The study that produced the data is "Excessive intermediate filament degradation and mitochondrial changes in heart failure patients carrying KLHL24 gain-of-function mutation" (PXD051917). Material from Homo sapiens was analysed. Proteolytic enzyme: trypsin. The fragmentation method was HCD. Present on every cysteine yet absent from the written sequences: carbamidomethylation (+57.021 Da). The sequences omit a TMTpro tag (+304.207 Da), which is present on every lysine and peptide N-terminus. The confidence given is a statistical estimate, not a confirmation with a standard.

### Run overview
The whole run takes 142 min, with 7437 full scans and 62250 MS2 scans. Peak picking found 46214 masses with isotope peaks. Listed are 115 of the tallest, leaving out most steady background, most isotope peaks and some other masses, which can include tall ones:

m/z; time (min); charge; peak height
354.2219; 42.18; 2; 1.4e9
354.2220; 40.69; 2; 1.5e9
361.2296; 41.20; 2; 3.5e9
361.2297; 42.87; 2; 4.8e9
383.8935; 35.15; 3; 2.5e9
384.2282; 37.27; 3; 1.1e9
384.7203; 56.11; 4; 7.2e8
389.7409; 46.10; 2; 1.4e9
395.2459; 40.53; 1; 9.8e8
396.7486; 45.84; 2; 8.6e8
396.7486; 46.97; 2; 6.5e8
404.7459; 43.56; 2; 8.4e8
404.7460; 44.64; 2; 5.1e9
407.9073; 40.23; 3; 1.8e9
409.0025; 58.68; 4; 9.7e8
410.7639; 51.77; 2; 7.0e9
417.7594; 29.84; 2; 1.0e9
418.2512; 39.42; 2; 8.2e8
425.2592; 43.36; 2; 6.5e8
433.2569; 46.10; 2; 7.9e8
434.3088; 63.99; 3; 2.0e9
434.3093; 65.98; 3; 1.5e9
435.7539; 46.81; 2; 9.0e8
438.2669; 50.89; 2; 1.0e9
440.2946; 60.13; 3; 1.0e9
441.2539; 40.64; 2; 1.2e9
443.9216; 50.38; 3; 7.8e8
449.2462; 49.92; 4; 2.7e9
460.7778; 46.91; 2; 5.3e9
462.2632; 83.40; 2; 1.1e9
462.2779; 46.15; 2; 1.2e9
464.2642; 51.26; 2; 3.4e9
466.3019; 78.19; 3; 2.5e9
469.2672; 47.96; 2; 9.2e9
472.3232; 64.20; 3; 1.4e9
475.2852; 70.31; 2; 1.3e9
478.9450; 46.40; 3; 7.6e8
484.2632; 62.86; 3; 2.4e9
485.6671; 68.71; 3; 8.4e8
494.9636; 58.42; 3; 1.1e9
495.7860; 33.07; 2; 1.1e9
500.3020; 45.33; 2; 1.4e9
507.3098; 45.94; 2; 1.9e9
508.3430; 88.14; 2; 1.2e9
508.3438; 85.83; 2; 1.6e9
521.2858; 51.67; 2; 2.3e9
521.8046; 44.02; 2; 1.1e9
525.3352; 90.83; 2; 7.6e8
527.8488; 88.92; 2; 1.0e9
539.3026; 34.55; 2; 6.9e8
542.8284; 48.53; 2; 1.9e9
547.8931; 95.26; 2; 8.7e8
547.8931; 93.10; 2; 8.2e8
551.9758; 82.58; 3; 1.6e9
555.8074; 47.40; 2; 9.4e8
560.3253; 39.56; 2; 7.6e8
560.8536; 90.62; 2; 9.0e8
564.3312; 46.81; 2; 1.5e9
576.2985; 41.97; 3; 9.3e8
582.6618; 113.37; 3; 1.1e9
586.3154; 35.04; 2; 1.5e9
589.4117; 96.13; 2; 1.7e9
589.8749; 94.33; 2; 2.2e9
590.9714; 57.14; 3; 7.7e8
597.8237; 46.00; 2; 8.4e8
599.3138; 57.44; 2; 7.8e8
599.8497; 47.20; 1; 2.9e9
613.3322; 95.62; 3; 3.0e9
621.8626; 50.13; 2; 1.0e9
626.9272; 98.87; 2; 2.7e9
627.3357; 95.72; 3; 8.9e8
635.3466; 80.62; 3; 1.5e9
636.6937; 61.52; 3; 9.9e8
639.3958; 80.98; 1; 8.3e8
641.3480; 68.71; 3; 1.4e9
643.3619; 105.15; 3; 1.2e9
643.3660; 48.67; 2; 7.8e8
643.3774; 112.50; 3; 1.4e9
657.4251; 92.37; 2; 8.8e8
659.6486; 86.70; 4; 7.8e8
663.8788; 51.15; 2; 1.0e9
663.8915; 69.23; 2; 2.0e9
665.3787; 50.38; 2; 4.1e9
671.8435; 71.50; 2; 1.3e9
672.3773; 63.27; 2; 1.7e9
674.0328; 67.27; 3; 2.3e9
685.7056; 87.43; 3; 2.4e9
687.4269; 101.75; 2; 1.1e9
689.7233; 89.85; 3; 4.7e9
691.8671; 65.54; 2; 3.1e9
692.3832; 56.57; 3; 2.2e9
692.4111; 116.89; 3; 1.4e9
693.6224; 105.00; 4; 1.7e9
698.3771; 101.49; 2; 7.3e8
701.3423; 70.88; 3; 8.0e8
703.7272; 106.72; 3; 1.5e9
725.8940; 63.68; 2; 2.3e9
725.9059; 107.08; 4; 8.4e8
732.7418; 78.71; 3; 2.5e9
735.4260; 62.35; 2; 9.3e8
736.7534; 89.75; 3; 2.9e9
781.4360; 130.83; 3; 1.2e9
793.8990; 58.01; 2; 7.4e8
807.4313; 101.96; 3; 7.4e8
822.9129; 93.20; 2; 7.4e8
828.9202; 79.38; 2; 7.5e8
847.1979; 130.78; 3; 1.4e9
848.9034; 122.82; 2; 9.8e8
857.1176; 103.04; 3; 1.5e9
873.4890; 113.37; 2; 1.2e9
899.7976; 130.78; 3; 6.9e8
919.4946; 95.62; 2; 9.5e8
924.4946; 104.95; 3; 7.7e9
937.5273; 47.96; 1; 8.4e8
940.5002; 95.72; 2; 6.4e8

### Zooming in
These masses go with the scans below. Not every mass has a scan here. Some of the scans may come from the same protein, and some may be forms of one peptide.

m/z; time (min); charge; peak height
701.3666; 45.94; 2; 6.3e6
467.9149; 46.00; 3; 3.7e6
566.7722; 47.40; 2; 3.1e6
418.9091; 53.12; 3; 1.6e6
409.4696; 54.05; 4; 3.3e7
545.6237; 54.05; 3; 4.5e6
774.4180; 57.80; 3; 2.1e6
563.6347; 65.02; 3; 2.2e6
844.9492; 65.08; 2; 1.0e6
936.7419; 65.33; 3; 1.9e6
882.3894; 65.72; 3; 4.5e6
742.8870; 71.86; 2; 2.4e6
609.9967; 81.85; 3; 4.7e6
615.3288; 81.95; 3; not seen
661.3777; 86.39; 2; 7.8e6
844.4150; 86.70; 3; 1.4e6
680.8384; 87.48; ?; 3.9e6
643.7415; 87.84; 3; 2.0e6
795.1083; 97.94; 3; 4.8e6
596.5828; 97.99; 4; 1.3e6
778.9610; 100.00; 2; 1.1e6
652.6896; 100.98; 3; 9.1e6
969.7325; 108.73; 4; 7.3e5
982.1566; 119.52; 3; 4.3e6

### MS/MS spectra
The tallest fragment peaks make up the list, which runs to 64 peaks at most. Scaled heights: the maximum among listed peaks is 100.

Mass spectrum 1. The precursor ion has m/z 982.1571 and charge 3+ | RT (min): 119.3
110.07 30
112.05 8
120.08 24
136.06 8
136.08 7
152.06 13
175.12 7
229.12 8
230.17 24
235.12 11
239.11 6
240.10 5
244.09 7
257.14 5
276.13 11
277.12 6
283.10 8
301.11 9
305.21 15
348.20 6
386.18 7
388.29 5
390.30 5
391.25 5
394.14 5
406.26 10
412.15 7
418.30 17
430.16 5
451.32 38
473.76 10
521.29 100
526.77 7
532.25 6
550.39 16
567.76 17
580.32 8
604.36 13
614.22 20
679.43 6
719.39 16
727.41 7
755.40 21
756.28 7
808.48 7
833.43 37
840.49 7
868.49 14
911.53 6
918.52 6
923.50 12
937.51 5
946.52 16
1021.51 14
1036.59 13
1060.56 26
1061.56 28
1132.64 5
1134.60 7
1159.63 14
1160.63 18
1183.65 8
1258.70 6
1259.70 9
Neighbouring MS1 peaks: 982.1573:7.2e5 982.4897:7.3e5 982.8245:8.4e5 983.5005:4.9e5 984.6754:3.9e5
Peptide matches: unknown

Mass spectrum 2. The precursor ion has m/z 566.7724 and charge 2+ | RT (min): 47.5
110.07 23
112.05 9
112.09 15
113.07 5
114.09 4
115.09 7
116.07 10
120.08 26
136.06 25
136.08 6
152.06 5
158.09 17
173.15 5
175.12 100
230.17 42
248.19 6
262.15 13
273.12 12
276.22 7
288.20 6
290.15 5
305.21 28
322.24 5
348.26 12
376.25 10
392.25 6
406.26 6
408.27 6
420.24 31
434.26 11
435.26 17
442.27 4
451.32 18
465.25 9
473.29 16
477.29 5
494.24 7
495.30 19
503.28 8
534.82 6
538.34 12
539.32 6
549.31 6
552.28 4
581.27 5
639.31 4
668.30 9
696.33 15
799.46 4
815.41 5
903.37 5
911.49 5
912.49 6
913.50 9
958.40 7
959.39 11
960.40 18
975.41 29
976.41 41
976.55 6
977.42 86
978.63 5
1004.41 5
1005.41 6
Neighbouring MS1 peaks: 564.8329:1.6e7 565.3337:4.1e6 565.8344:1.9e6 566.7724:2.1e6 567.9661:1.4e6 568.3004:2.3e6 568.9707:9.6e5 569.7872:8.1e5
Peptide matches:
#1 CSSGFDR (99%)
Identified fragments: 175.12 [y1], 290.15 [y2], 494.24 [y4], 581.27 [y5], 668.30 [y6], 465.25 [b1], 552.28 [b2], 639.31 [b3], 696.33 [b4], 158.09 [y1-NH3], 273.12 [y2-NH3], 112.09 [imm(R-NH3)], 120.08 [imm(F)], 305.21 [tag ion]

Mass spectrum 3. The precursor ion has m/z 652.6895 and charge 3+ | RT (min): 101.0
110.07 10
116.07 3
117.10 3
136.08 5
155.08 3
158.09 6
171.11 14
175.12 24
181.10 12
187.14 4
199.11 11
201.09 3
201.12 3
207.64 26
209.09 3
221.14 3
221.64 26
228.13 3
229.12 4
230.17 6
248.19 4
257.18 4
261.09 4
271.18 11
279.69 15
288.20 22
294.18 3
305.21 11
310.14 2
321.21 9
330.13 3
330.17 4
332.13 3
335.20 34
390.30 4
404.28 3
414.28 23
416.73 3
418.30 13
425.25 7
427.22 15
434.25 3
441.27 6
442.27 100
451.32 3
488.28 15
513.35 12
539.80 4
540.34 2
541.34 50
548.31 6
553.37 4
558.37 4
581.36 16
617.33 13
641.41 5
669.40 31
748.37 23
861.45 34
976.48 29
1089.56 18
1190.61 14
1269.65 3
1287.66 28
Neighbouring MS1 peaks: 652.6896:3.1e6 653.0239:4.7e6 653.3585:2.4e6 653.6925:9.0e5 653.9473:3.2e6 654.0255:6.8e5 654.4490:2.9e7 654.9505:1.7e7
Peptide matches:
#1 HVQPTLDLMEAELR (99%)
Identified fragments: 175.12 [y1], 288.20 [y2], 488.28 [y4], 617.33 [y5], 748.37 [y6], 861.45 [y7], 976.48 [y8], 1089.56 [y9], 1190.61 [y10], 1287.66 [y11], 442.27 [b1], 221.64 [b1^2+], 541.34 [b2], 271.18 [b2^2+], 669.40 [b3], 335.20 [b3^2+], 434.25 [b5^2+], 548.31 [b7^2+], 158.09 [y1-NH3], 1269.65 [y11-H2O], 425.25 [b5-H2O^2+], 539.80 [b7-NH3^2+], 414.28 [a1], 513.35 [a2], 641.41 [a3], 171.11 [internal PT-CO], 181.10 [internal PT-H2O], 199.11 [internal PT], 201.09 [internal EA], 201.12 [internal LD-CO], 228.13 [internal VQ], 229.12 [internal LD], 261.09 [internal ME], 330.13 [internal EAE], 330.17 [internal TLD], 332.13 [internal MEA], 427.22 [internal PTLD], 110.07 [imm(H)], 305.21 [tag ion]

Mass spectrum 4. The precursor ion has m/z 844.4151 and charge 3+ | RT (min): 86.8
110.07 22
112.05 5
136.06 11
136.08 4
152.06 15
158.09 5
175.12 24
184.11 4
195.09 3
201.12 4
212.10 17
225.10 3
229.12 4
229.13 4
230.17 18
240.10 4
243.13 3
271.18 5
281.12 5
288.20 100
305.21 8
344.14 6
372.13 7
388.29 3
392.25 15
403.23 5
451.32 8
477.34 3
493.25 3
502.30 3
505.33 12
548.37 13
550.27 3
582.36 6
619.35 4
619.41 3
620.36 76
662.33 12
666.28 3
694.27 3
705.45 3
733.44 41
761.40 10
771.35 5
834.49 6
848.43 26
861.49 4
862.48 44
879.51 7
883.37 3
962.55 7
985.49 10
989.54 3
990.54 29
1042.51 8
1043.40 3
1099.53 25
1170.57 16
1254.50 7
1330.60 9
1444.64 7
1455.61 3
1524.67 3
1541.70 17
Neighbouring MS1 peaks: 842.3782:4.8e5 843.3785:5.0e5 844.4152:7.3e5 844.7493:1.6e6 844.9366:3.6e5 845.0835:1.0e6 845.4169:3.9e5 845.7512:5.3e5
Peptide matches:
#1 SIDLEQPNCAGGHSVCVDLR (99%)
Identified fragments: 175.12 [y1], 288.20 [y2], 403.23 [y3], 502.30 [y4], 662.33 [y5], 761.40 [y6], 848.43 [y7], 985.49 [y8], 493.25 [y8^2+], 1042.51 [y9], 1099.53 [y10], 550.27 [y10^2+], 1170.57 [y11], 1330.60 [y12], 1444.64 [y13], 1541.70 [y14], 771.35 [y14^2+], 392.25 [b1], 505.33 [b2], 620.36 [b3], 733.44 [b4], 862.48 [b5], 990.54 [b6], 158.09 [y1-NH3], 271.18 [y2-NH3], 1524.67 [y14-NH3], 477.34 [a2], 705.45 [a4], 834.49 [a5], 962.55 [a6], 184.11 [internal PN-CO], 195.09 [internal GH], 201.12 [internal ID-CO], 212.10 [internal PN], 225.10 [internal HS], 229.12 [internal ID], 243.13 [internal LE], 372.13 [internal PNC], 110.07 [imm(H)], 305.21 [tag ion]

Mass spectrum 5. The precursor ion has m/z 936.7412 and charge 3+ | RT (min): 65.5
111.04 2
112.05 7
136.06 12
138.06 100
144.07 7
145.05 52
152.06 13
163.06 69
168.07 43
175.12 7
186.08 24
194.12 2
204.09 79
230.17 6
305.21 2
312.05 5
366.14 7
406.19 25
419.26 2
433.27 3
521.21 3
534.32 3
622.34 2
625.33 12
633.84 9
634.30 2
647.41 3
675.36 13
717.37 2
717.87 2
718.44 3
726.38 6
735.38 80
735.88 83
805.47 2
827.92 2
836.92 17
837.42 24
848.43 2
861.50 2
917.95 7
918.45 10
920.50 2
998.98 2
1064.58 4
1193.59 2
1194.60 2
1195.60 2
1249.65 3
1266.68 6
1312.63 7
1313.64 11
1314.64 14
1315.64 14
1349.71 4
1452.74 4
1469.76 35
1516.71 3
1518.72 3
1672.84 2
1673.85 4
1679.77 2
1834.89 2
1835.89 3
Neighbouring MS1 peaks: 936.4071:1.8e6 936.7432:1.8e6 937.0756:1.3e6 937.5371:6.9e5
Peptide matches:
#1 N[Glycan:HexNAc2Hex7]ITLDCAR isolated at M+1 (90%)
Identified fragments: 175.12 [y1], 406.19 [y3], 521.21 [y4], 634.30 [y5], 848.43 [y7], 419.26 [b1], 861.50 [b5], 138.06 [HexNAc fragment], 144.07 [HexNAc fragment], 168.07 [HexNAc-2H2O], 186.08 [HexNAc-H2O], 204.09 [HexNAc], 366.14 [HexHexNAc], 633.84 [Y0^2+], 735.38 [Y1^2+], 836.92 [Y2^2+], 917.95 [Y3^2+], 998.98 [Y4^2+], 1266.68 [Y0], 1469.76 [Y1], 1672.84 [Y2], 1834.89 [Y3], 305.21 [tag ion], 735.88 [Y1^2+ isotope], 837.42 [Y2^2+ isotope], 918.45 [Y3^2+ isotope], 1673.85 [Y2 isotope], 1835.89 [Y3 isotope]

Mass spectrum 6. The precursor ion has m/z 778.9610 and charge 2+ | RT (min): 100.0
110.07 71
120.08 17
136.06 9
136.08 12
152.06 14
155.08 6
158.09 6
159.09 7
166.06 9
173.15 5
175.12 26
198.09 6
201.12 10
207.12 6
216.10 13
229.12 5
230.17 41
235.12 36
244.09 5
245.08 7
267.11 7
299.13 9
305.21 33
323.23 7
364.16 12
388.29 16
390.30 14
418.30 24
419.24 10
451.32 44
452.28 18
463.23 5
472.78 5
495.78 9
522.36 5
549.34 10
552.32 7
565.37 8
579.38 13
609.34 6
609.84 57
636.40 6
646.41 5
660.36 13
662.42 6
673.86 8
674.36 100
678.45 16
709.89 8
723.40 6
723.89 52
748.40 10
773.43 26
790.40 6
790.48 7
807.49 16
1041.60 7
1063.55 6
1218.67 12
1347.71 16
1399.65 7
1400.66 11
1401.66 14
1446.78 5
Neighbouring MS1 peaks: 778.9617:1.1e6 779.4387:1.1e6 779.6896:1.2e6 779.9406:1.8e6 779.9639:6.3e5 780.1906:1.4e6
Peptide matches:
#1 LMLQMNAK (90%)
Identified fragments: 451.32 [y1], 522.36 [y2], 636.40 [y3], 418.30 [b1], 549.34 [b2], 662.42 [b3], 790.48 [b4], 390.30 [a1], 305.21 [tag ion]
Looks chimeric with: RIEESAIDEVVVTNTIPHEVQK, 4+, precursor 779.44. Ions: 579.38 [y2], 678.45 [y3], 807.49 [y4], 1041.60 [y6], 1218.67 [b8], 1347.71 [b9], 1446.78 [b10]

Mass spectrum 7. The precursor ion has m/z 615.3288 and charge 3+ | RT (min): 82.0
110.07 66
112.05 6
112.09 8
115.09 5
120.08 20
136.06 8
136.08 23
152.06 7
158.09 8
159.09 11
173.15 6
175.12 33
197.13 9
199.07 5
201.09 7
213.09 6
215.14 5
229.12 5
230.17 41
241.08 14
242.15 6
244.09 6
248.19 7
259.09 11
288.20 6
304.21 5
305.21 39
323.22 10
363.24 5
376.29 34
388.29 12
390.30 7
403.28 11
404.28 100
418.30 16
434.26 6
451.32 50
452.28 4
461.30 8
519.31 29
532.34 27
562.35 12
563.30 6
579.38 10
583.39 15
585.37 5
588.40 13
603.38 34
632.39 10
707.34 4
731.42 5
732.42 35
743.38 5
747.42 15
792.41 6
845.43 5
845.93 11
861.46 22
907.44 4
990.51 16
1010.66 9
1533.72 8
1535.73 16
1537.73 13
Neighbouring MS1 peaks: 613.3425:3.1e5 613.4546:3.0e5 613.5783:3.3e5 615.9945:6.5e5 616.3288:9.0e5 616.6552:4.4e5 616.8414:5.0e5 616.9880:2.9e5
Peptide matches:
#1 VDIDQGADM[Oxidation]QK (99%)
Identified fragments: 451.32 [y1], 579.38 [y2], 404.28 [b1], 519.31 [b2], 632.39 [b3], 747.42 [b4], 562.35 [y2-NH3], 376.29 [a1], 244.09 [internal GAD], 305.21 [tag ion]

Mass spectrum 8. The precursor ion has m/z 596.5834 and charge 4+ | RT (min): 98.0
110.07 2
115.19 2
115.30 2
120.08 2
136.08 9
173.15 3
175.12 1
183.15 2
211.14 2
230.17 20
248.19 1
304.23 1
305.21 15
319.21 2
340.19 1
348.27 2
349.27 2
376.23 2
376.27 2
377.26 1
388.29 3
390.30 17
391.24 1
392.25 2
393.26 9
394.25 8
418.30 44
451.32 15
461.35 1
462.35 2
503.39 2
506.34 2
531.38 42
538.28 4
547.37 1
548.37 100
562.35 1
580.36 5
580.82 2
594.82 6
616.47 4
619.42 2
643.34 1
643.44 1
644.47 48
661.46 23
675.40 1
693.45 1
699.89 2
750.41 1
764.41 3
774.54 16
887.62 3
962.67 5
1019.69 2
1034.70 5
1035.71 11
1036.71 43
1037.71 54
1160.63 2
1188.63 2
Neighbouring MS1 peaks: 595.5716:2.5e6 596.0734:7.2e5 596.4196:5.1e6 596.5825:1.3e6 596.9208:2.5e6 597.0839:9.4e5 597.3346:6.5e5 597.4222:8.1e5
Peptide matches:
#1 GRNEEQGIPLEYLEK (90%)
Identified fragments: 451.32 [y1], 580.36 [y2], 693.45 [y3], 538.28 [b7^2+], 1188.63 [b8], 594.82 [b8^2+], 643.34 [b9^2+], 699.89 [b10^2+], 764.41 [b11^2+], 562.35 [y2-H2O], 1160.63 [a8], 136.08 [imm(Y)], 305.21 [tag ion]

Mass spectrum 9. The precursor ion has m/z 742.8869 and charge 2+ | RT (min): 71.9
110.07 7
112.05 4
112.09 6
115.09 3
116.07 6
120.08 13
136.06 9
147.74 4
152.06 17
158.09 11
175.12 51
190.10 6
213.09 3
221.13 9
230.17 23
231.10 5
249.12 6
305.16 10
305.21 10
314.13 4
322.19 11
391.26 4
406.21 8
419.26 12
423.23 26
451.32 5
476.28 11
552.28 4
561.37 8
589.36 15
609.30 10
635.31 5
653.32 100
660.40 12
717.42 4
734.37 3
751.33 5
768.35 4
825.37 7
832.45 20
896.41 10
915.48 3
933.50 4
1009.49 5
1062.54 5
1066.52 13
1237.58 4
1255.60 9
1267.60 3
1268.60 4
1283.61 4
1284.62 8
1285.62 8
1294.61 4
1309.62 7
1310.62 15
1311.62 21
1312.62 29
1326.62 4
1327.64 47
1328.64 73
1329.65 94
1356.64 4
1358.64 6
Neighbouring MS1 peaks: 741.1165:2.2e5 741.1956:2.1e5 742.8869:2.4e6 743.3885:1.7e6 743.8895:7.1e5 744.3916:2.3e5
Peptide matches:
#1 NGLAGDTETFR (99%)
Identified fragments: 175.12 [y1], 322.19 [y2], 423.23 [y3], 552.28 [y4], 653.32 [y5], 768.35 [y6], 825.37 [y7], 896.41 [y8], 1009.49 [y9], 1066.52 [y10], 419.26 [b1], 476.28 [b2], 589.36 [b3], 660.40 [b4], 717.42 [b5], 832.45 [b6], 933.50 [b7], 1062.54 [b8], 158.09 [y1-NH3], 305.16 [y2-NH3], 406.21 [y3-NH3], 635.31 [y5-H2O], 751.33 [y6-NH3], 915.48 [b7-H2O], 391.26 [a1], 561.37 [a3], 734.37 [precursor-NH3^2+], 213.09 [internal TE-H2O], 221.13 [internal TF-CO], 231.10 [internal TE], 249.12 [internal TF], 112.09 [imm(R-NH3)], 120.08 [imm(F)], 305.21 [tag ion]

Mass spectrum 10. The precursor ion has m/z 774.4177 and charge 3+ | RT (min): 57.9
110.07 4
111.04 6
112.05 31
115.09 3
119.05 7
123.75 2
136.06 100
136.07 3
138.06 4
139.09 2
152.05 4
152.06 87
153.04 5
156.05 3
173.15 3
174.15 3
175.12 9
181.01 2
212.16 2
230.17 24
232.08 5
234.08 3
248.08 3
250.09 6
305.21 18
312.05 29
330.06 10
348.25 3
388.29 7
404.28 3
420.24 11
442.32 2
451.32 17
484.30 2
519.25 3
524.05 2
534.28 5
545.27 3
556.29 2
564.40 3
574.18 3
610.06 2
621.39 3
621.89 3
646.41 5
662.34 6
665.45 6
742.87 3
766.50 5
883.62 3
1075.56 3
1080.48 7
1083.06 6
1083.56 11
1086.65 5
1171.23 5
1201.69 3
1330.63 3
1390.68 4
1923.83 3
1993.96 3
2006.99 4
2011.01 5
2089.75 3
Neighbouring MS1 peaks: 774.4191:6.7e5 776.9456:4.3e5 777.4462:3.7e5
Peptide matches:
#1 DNGASTDDSAAEKK (85%)
Identified fragments: 451.32 [y1], 883.62 [y2], 442.32 [y2^2+], 621.39 [y6^2+], 420.24 [b1], 534.28 [b2], 662.34 [b4], 1080.48 [b8], 305.21 [tag ion], 621.89 [y6^2+ isotope]

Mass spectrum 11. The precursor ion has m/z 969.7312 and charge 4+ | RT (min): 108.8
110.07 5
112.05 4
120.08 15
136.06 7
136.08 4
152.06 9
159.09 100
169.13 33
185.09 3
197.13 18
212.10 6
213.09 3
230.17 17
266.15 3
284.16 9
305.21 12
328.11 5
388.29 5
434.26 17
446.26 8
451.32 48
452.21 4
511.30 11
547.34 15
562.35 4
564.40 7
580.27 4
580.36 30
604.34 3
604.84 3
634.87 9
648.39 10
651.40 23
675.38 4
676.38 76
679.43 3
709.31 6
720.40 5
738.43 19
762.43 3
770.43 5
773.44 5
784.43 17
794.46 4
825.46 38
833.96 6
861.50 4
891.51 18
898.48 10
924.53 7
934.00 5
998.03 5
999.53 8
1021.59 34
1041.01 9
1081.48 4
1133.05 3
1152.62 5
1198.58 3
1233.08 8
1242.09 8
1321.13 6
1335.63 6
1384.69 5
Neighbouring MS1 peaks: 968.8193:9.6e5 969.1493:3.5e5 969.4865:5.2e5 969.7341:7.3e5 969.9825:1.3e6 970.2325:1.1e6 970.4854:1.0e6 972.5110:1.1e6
Peptide matches:
#1 ELEPPEQQEPGERQEPSMSWWPVSSAEK (99%)
Identified fragments: 451.32 [y1], 580.36 [y2], 651.40 [y3], 738.43 [y4], 825.46 [y5], 924.53 [y6], 1021.59 [y7], 511.30 [y7^2+], 604.34 [y8^2+], 434.26 [b1], 547.34 [b2], 676.38 [b3], 773.44 [b4], 999.53 [b6], 1384.69 [b9], 1041.01 [b15^2+], 1133.05 [b17^2+], 1198.58 [b18^2+], 1242.09 [b19^2+], 562.35 [y2-H2O], 1233.08 [b19-H2O^2+], 648.39 [a3], 169.13 [internal PV-CO], 185.09 [internal PS], 197.13 [internal PV], 266.15 [internal PVS-H2O], 284.16 [internal PVS], 452.21 [internal PPEQ], 580.27 [internal PPEQQ], 709.31 [internal PPEQQE], 159.09 [imm(W)], 305.21 [tag ion], 604.84 [y8^2+ isotope]
Looks chimeric with: HRIELTVDGNQVEAQSPNPASTSADTNDPVFVGGFPDDLK, 5+, precursor 970.09. Ions: 564.40 [y2], 679.43 [y3], 794.46 [y4], 891.51 [y5], 1152.62 [y8]

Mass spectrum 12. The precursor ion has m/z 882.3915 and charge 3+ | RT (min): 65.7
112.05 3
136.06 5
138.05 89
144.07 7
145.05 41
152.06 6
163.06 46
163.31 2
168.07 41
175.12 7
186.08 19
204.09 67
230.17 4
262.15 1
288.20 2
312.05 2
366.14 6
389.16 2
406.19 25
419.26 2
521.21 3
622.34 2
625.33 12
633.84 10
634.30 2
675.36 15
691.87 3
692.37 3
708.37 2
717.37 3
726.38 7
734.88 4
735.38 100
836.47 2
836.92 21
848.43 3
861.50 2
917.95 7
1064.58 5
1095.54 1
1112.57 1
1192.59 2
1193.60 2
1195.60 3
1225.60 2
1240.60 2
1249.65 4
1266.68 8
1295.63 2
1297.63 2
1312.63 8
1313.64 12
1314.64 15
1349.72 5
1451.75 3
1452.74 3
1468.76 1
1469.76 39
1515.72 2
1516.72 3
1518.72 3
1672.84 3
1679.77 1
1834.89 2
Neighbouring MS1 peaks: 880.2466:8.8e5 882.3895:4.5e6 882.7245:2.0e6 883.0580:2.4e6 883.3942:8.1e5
Peptide matches:
#1 N[Glycan:HexNAc2Hex6]ITLDCAR (90%)
Identified fragments: 175.12 [y1], 406.19 [y3], 521.21 [y4], 634.30 [y5], 848.43 [y7], 419.26 [b1], 861.50 [b5], 389.16 [y3-NH3], 138.05 [HexNAc fragment], 144.07 [HexNAc fragment], 168.07 [HexNAc-2H2O], 186.08 [HexNAc-H2O], 204.09 [HexNAc], 366.14 [HexHexNAc], 633.84 [Y0^2+], 735.38 [Y1^2+], 836.92 [Y2^2+], 917.95 [Y3^2+], 1266.68 [Y0], 1469.76 [Y1], 1672.84 [Y2], 1834.89 [Y3]

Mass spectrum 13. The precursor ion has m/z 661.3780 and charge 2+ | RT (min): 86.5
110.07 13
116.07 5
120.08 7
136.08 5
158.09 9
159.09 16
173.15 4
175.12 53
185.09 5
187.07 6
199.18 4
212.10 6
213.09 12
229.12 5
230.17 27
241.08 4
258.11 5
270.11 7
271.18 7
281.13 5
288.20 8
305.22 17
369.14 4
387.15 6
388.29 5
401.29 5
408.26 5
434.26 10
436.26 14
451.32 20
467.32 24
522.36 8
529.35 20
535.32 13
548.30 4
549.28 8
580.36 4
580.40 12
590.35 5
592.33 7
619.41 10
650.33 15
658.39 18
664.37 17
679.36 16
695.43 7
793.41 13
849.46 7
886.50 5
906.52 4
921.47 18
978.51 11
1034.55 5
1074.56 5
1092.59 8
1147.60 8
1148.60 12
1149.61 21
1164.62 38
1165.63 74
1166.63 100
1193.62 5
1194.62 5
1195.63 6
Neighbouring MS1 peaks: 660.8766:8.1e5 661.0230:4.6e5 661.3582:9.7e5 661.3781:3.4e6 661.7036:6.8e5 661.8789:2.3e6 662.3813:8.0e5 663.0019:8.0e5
Peptide matches:
#1 MVEEQLIR (99%)
Identified fragments: 175.12 [y1], 288.20 [y2], 401.29 [y3], 529.35 [y4], 658.39 [y5], 886.50 [y7], 436.26 [b1], 535.32 [b2], 664.37 [b3], 793.41 [b4], 921.47 [b5], 1034.55 [b6], 158.09 [y1-NH3], 271.18 [y2-NH3], 408.26 [a1], 369.14 [internal EEQ-H2O], 387.15 [internal EEQ], 305.22 [tag ion]

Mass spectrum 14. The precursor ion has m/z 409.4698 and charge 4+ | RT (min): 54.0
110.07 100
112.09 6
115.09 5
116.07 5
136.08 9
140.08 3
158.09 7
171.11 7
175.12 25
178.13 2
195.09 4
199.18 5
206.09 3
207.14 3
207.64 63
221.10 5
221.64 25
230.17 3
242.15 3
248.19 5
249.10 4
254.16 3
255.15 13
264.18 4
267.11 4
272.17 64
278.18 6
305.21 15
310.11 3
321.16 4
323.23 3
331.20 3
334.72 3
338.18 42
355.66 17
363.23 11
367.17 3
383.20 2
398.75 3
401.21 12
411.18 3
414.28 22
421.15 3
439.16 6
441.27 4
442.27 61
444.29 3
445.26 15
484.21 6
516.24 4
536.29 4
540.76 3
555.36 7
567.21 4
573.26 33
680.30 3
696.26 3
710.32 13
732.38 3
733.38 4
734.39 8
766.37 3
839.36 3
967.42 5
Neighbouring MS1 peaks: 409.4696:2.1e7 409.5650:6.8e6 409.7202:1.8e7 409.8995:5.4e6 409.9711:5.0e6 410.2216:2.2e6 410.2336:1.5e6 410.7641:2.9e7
Peptide matches:
#1 HLLGAEHGDEPR (99%)
Identified fragments: 175.12 [y1], 272.17 [y2], 401.21 [y3], 516.24 [y4], 573.26 [y5], 710.32 [y6], 355.66 [y6^2+], 839.36 [y7], 967.42 [y9], 484.21 [y9^2+], 540.76 [y10^2+], 442.27 [b1], 221.64 [b1^2+], 555.36 [b2], 278.18 [b2^2+], 334.72 [b3^2+], 363.23 [b4^2+], 398.75 [b5^2+], 158.09 [y1-NH3], 254.16 [y2-H2O], 255.15 [y2-NH3], 383.20 [y3-H2O], 411.18 [y7-H2O^2+], 414.28 [a1], 171.11 [internal LG], 195.09 [internal HG], 242.15 [internal LGA], 249.10 [internal EH-H2O], 267.11 [internal EH], 310.11 [internal HGD], 439.16 [internal EHGD], 110.07 [imm(H)], 112.09 [imm(R-NH3)], 305.21 [tag ion]

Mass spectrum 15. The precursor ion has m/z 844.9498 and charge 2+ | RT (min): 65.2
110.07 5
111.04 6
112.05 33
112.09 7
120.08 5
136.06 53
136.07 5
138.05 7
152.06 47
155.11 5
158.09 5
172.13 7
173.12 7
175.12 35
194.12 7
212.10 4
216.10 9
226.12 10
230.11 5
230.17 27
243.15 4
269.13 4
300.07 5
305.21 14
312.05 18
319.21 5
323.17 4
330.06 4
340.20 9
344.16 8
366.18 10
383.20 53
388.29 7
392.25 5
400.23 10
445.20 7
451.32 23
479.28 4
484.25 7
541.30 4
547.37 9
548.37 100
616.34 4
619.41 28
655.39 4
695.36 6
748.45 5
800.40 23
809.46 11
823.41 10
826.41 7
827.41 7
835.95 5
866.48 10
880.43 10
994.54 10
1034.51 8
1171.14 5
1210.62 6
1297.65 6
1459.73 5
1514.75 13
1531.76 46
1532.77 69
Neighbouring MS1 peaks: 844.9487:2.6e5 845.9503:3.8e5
Peptide matches:
#1 SSSEQGPGPAAALGR (99%)
Identified fragments: 175.12 [y1], 655.39 [y7], 809.46 [y9], 866.48 [y10], 994.54 [y11], 1210.62 [y13], 1297.65 [y14], 392.25 [b1], 479.28 [b2], 695.36 [b4], 823.41 [b5], 880.43 [b6], 1034.51 [b8], 158.09 [y1-NH3], 835.95 [precursor-H2O^2+], 112.09 [imm(R-NH3)], 305.21 [tag ion]

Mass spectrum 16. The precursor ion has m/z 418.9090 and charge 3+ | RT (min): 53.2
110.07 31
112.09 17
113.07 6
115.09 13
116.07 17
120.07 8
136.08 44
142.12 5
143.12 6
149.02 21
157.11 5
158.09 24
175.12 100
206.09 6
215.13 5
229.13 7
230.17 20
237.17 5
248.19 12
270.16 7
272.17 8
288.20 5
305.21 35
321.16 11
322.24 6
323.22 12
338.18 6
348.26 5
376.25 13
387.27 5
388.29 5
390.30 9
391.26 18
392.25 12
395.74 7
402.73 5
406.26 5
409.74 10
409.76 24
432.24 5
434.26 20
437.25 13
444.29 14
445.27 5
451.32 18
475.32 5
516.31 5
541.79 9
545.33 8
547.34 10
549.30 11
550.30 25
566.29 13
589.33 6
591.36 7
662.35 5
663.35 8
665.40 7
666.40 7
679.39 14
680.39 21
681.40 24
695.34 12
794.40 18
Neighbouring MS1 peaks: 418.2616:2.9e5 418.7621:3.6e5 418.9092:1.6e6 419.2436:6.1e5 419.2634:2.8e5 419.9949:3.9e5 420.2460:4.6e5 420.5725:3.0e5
Peptide matches:
#1 RVEEVYR (99%)
Identified fragments: 175.12 [y1], 338.18 [y2], 437.25 [y3], 566.29 [y4], 695.34 [y5], 794.40 [y6], 409.74 [b4^2+], 157.11 [y1-H2O], 158.09 [y1-NH3], 321.16 [y2-NH3], 112.09 [imm(R-NH3)], 136.08 [imm(Y)], 305.21 [tag ion]

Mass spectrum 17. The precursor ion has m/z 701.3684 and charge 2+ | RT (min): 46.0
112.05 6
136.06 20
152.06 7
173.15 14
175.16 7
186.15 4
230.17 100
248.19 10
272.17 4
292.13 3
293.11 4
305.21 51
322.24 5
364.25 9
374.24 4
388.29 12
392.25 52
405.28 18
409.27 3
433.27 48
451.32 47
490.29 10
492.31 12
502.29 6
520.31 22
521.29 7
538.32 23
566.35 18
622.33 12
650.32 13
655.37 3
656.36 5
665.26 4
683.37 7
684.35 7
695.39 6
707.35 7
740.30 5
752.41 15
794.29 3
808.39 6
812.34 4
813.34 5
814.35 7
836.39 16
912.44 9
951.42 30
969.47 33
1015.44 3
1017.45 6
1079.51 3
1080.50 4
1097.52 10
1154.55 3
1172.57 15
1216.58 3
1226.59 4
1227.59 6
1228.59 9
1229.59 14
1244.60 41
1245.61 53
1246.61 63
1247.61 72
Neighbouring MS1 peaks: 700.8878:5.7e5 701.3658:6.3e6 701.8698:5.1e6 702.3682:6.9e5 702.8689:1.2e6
Peptide matches:
#1 QGCGEDK (99%)
Identified fragments: 451.32 [y1], 566.35 [y2], 695.39 [y3], 752.41 [y4], 912.44 [y5], 969.47 [y6], 433.27 [b1], 490.29 [b2], 650.32 [b3], 707.35 [b4], 836.39 [b5], 951.42 [b6], 405.28 [a1], 622.33 [a3], 808.39 [a5], 305.21 [tag ion]

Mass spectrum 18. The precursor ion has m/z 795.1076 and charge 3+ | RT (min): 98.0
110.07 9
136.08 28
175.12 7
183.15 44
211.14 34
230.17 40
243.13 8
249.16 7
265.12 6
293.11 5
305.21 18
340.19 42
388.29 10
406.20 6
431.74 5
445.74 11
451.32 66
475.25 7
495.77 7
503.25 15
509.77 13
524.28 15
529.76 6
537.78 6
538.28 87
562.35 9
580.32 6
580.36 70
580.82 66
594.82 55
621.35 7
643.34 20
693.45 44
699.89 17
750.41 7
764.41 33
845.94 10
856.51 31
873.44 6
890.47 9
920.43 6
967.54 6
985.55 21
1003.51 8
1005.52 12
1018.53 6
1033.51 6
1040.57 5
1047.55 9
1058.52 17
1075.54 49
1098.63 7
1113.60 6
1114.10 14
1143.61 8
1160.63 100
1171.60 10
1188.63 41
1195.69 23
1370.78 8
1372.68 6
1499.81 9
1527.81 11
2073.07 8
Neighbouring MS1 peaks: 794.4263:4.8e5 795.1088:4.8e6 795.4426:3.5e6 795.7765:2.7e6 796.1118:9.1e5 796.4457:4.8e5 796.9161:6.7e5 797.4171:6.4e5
The same neutral mass as scan 8, at another charge and at about the same time. The peaks in common include that scan's b8, b8^2+, b9^2+, b10^2+, b11^2+, y1, y2 and y3.
Peptide matches:
#1 GRNEEQGIPLEYLEK (99%)
Identified fragments: 451.32 [y1], 580.36 [y2], 693.45 [y3], 856.51 [y4], 985.55 [y5], 1098.63 [y6], 1195.69 [y7], 890.47 [b5], 445.74 [b5^2+], 1018.53 [b6], 509.77 [b6^2+], 1075.54 [b7], 538.28 [b7^2+], 1188.63 [b8], 594.82 [b8^2+], 643.34 [b9^2+], 699.89 [b10^2+], 1527.81 [b11], 764.41 [b11^2+], 845.94 [b12^2+], 562.35 [y2-H2O], 967.54 [y5-H2O], 873.44 [b5-NH3], 1058.52 [b7-NH3], 529.76 [b7-NH3^2+], 1171.60 [b8-NH3], 1047.55 [a7], 1160.63 [a8], 1499.81 [a11], 183.15 [internal IP-CO], 211.14 [internal IP], 243.13 [internal LE], 265.12 [internal EY-CO], 293.11 [internal EY], 340.19 [internal PLE], 406.20 [internal LEY], 503.25 [internal PLEY], 136.08 [imm(Y)], 305.21 [tag ion]

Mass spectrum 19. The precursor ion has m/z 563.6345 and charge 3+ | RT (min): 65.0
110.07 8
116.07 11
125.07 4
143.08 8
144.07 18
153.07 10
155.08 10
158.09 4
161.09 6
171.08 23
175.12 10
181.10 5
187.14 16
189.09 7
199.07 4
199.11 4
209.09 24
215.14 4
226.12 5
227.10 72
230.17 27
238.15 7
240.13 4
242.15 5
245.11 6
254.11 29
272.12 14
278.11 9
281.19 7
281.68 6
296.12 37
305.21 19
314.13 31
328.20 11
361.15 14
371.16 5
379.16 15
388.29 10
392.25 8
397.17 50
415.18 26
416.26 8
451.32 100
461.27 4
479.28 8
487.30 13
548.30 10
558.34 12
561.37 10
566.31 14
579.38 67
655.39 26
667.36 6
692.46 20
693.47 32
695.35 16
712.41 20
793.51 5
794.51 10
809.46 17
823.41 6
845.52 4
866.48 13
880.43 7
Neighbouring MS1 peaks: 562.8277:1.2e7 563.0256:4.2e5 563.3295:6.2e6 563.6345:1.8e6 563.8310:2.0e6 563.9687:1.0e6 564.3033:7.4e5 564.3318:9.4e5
The same neutral mass as scan 15, at another charge and at about the same time. Shared peaks include scan 15's b2, b4, b5, b6, y1, y7, y9 and y10.
Peptide matches:
#1 SSSEQGPGPAAALGR (99%)
Identified fragments: 175.12 [y1], 416.26 [y4], 487.30 [y5], 558.34 [y6], 655.39 [y7], 328.20 [y7^2+], 712.41 [y8], 809.46 [y9], 866.48 [y10], 392.25 [b1], 479.28 [b2], 566.31 [b3], 695.35 [b4], 823.41 [b5], 880.43 [b6], 158.09 [y1-NH3], 461.27 [b2-H2O], 548.30 [b3-H2O], 667.36 [a4], 226.12 [internal GPA], 240.13 [internal PAA], 242.15 [internal ALG], 305.21 [tag ion]

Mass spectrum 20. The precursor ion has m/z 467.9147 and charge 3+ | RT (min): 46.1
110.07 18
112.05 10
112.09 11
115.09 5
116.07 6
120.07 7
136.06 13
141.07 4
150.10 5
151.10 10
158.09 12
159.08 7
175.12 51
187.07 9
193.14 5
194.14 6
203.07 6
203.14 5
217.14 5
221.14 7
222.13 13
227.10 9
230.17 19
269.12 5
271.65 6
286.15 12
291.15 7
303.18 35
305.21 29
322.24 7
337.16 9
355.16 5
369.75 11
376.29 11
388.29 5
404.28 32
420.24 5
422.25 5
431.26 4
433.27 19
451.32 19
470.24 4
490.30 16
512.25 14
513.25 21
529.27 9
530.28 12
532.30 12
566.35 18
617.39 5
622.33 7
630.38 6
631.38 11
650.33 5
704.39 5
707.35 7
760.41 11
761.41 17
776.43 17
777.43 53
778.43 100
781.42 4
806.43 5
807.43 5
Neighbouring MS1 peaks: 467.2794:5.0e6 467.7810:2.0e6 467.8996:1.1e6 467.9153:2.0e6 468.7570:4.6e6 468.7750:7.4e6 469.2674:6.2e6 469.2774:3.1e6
The same neutral mass as scan 17, in a different charge state and at about the same time. The peaks in common include that scan's b1, b2, b3, b4, y1 and y2.
Peptide matches:
#1 QGCGEDK (90%)
Identified fragments: 451.32 [y1], 566.35 [y2], 433.27 [b1], 490.30 [b2], 650.33 [b3], 707.35 [b4], 622.33 [a3], 305.21 [tag ion]

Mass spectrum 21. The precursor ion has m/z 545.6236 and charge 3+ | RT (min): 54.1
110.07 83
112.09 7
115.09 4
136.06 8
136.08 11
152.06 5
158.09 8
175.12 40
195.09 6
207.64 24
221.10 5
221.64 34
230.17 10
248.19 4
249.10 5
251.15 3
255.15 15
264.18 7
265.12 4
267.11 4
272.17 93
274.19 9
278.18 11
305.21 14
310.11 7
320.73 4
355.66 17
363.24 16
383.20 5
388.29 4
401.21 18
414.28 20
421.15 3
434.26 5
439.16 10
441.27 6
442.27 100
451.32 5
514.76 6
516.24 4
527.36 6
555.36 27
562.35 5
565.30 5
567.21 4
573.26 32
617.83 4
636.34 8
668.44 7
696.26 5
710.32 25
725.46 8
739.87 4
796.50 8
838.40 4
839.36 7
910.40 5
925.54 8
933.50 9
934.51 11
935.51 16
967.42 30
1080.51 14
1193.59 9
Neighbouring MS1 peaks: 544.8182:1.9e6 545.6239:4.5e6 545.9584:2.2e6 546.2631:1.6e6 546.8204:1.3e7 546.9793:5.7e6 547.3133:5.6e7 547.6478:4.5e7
Same neutral mass as scan 14, at another charge and at about the same time. Recurring here: scan 14's y2, y3, y4, y5, y6, y6^2+, y7 and y9.
Peptide matches:
#1 HLLGAEHGDEPR (99%)
Identified fragments: 175.12 [y1], 272.17 [y2], 401.21 [y3], 516.24 [y4], 573.26 [y5], 710.32 [y6], 355.66 [y6^2+], 839.36 [y7], 910.40 [y8], 967.42 [y9], 1080.51 [y10], 1193.59 [y11], 442.27 [b1], 221.64 [b1^2+], 555.36 [b2], 278.18 [b2^2+], 668.44 [b3], 725.46 [b4], 363.24 [b4^2+], 796.50 [b5], 925.54 [b6], 617.83 [b9^2+], 158.09 [y1-NH3], 255.15 [y2-NH3], 383.20 [y3-H2O], 414.28 [a1], 527.36 [a2], 195.09 [internal HG], 249.10 [internal EH-H2O], 267.11 [internal EH], 310.11 [internal HGD], 439.16 [internal EHGD], 110.07 [imm(H)], 112.09 [imm(R-NH3)], 305.21 [tag ion]

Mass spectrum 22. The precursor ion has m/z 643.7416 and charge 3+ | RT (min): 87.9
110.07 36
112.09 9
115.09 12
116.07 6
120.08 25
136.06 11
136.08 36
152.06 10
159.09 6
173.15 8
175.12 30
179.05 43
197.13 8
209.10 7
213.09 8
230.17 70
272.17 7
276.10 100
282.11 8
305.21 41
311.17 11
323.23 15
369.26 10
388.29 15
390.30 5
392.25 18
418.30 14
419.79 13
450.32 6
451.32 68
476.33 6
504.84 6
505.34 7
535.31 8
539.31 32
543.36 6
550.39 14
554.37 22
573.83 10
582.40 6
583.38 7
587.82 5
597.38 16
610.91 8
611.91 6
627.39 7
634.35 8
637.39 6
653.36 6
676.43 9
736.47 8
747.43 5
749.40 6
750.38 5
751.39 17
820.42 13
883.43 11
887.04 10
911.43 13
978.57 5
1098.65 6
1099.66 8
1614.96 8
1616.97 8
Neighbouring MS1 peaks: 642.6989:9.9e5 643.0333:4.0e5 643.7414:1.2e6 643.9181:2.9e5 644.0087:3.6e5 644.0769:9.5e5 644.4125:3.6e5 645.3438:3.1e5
Peptide matches:
#1 KTINQWVK (90%)
Identified fragments: 451.32 [y1], 550.39 [y2], 736.47 [y3], 978.57 [y5], 369.26 [b1^2+], 419.79 [b2^2+], 476.33 [b3^2+], 597.38 [b5^2+], 159.09 [imm(W)], 305.21 [tag ion]

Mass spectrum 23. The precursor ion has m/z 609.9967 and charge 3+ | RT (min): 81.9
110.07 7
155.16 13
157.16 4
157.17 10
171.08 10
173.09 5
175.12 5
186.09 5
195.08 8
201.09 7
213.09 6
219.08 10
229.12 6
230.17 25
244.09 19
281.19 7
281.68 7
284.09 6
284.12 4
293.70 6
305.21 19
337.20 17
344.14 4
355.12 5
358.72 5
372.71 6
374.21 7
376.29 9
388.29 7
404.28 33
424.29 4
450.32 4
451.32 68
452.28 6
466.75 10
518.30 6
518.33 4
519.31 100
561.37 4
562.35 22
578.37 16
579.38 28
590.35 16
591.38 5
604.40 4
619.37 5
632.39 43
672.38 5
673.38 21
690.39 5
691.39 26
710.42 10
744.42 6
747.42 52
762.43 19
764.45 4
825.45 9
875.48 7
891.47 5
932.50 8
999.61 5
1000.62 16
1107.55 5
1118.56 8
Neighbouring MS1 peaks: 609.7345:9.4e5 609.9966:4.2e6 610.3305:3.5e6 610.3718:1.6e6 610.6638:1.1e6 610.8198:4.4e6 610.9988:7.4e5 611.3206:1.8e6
Compared with scan 7, the neutral mass is about 16.00 Da lighter. The peaks in common include scan 7's b1, b2, b3, b4, y1 and y2.
Peptide matches:
#1 VDIDQGADMQK (99%)
Identified fragments: 451.32 [y1], 579.38 [y2], 710.42 [y3], 825.45 [y4], 404.28 [b1], 519.31 [b2], 632.39 [b3], 747.42 [b4], 875.48 [b5], 932.50 [b6], 1118.56 [b8], 561.37 [y2-H2O], 562.35 [y2-NH3], 281.68 [y2-NH3^2+], 376.29 [a1], 604.40 [a3], 186.09 [internal QG], 229.12 [internal DI], 244.09 [internal DQ], 344.14 [internal DID], 305.21 [tag ion]

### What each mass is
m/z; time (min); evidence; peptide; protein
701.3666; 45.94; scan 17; QGCGEDK; ITGA7
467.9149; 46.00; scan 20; QGCGEDK; ITGA7
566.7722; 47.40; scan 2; CSSGFDR; PLXDC2 (or a close relative)
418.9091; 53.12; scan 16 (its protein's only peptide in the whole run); RVEEVYR; RIPOR2 (rests on one peptide)
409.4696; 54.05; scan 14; HLLGAEHGDEPR; WDR18
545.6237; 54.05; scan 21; HLLGAEHGDEPR; WDR18
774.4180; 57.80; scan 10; DNGASTDDSAAEKK; PLXDC2
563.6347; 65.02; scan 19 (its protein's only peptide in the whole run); SSSEQGPGPAAALGR; DNLZ (rests on one peptide)
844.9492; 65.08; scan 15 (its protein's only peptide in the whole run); SSSEQGPGPAAALGR; DNLZ (rests on one peptide)
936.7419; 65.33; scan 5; N[Glycan:HexNAc2Hex7]ITLDCAR isolated at M+1; ITGA7
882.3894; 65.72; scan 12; N[Glycan:HexNAc2Hex6]ITLDCAR; ITGA7
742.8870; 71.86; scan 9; NGLAGDTETFR; CSPG4
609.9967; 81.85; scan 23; VDIDQGADMQK; ITGA7
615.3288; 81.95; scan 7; VDIDQGADM[Oxidation]QK; ITGA7
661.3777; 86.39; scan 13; MVEEQLIR; CSPG4
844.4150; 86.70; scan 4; SIDLEQPNCAGGHSVCVDLR; ITGA7
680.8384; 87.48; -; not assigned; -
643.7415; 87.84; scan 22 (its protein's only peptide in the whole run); KTINQWVK; SERPINB1 (rests on one peptide)
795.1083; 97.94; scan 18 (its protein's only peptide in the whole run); GRNEEQGIPLEYLEK; DCK (rests on one peptide)
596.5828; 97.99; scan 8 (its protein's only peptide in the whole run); GRNEEQGIPLEYLEK; DCK (rests on one peptide)
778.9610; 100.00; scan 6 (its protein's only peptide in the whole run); LMLQMNAK; MPHOSPH6 (rests on one peptide)
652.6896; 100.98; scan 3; HVQPTLDLMEAELR; CSPG4
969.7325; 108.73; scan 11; ELEPPEQQEPGERQEPSMSWWPVSSAEK; ITGA7
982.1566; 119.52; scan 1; not assigned; -

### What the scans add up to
- Scans 2 and 10: 2 peptides of Plexin domain-containing protein 2 (PLXDC2, Q6UX71). These scans cover residues 355-361 and 435-448 of its 529 residues. 1 of the peptides could also come from a close relative.
- Scans 3, 9 and 13: 3 peptides of Chondroitin sulfate proteoglycan 4 (CSPG4, Q6UVK1). These scans cover residues 451-464, 1424-1431 and 2266-2276 of its 2322 residues.
- Scans 4, 5, 7, 11, 12, 17, 20 and 23: 5 peptides of Integrin alpha-7 (ITGA7, Q13683). These scans cover residues 106-116, 531-550, 679-685, 959-986 and 989-996 of its 1181 residues.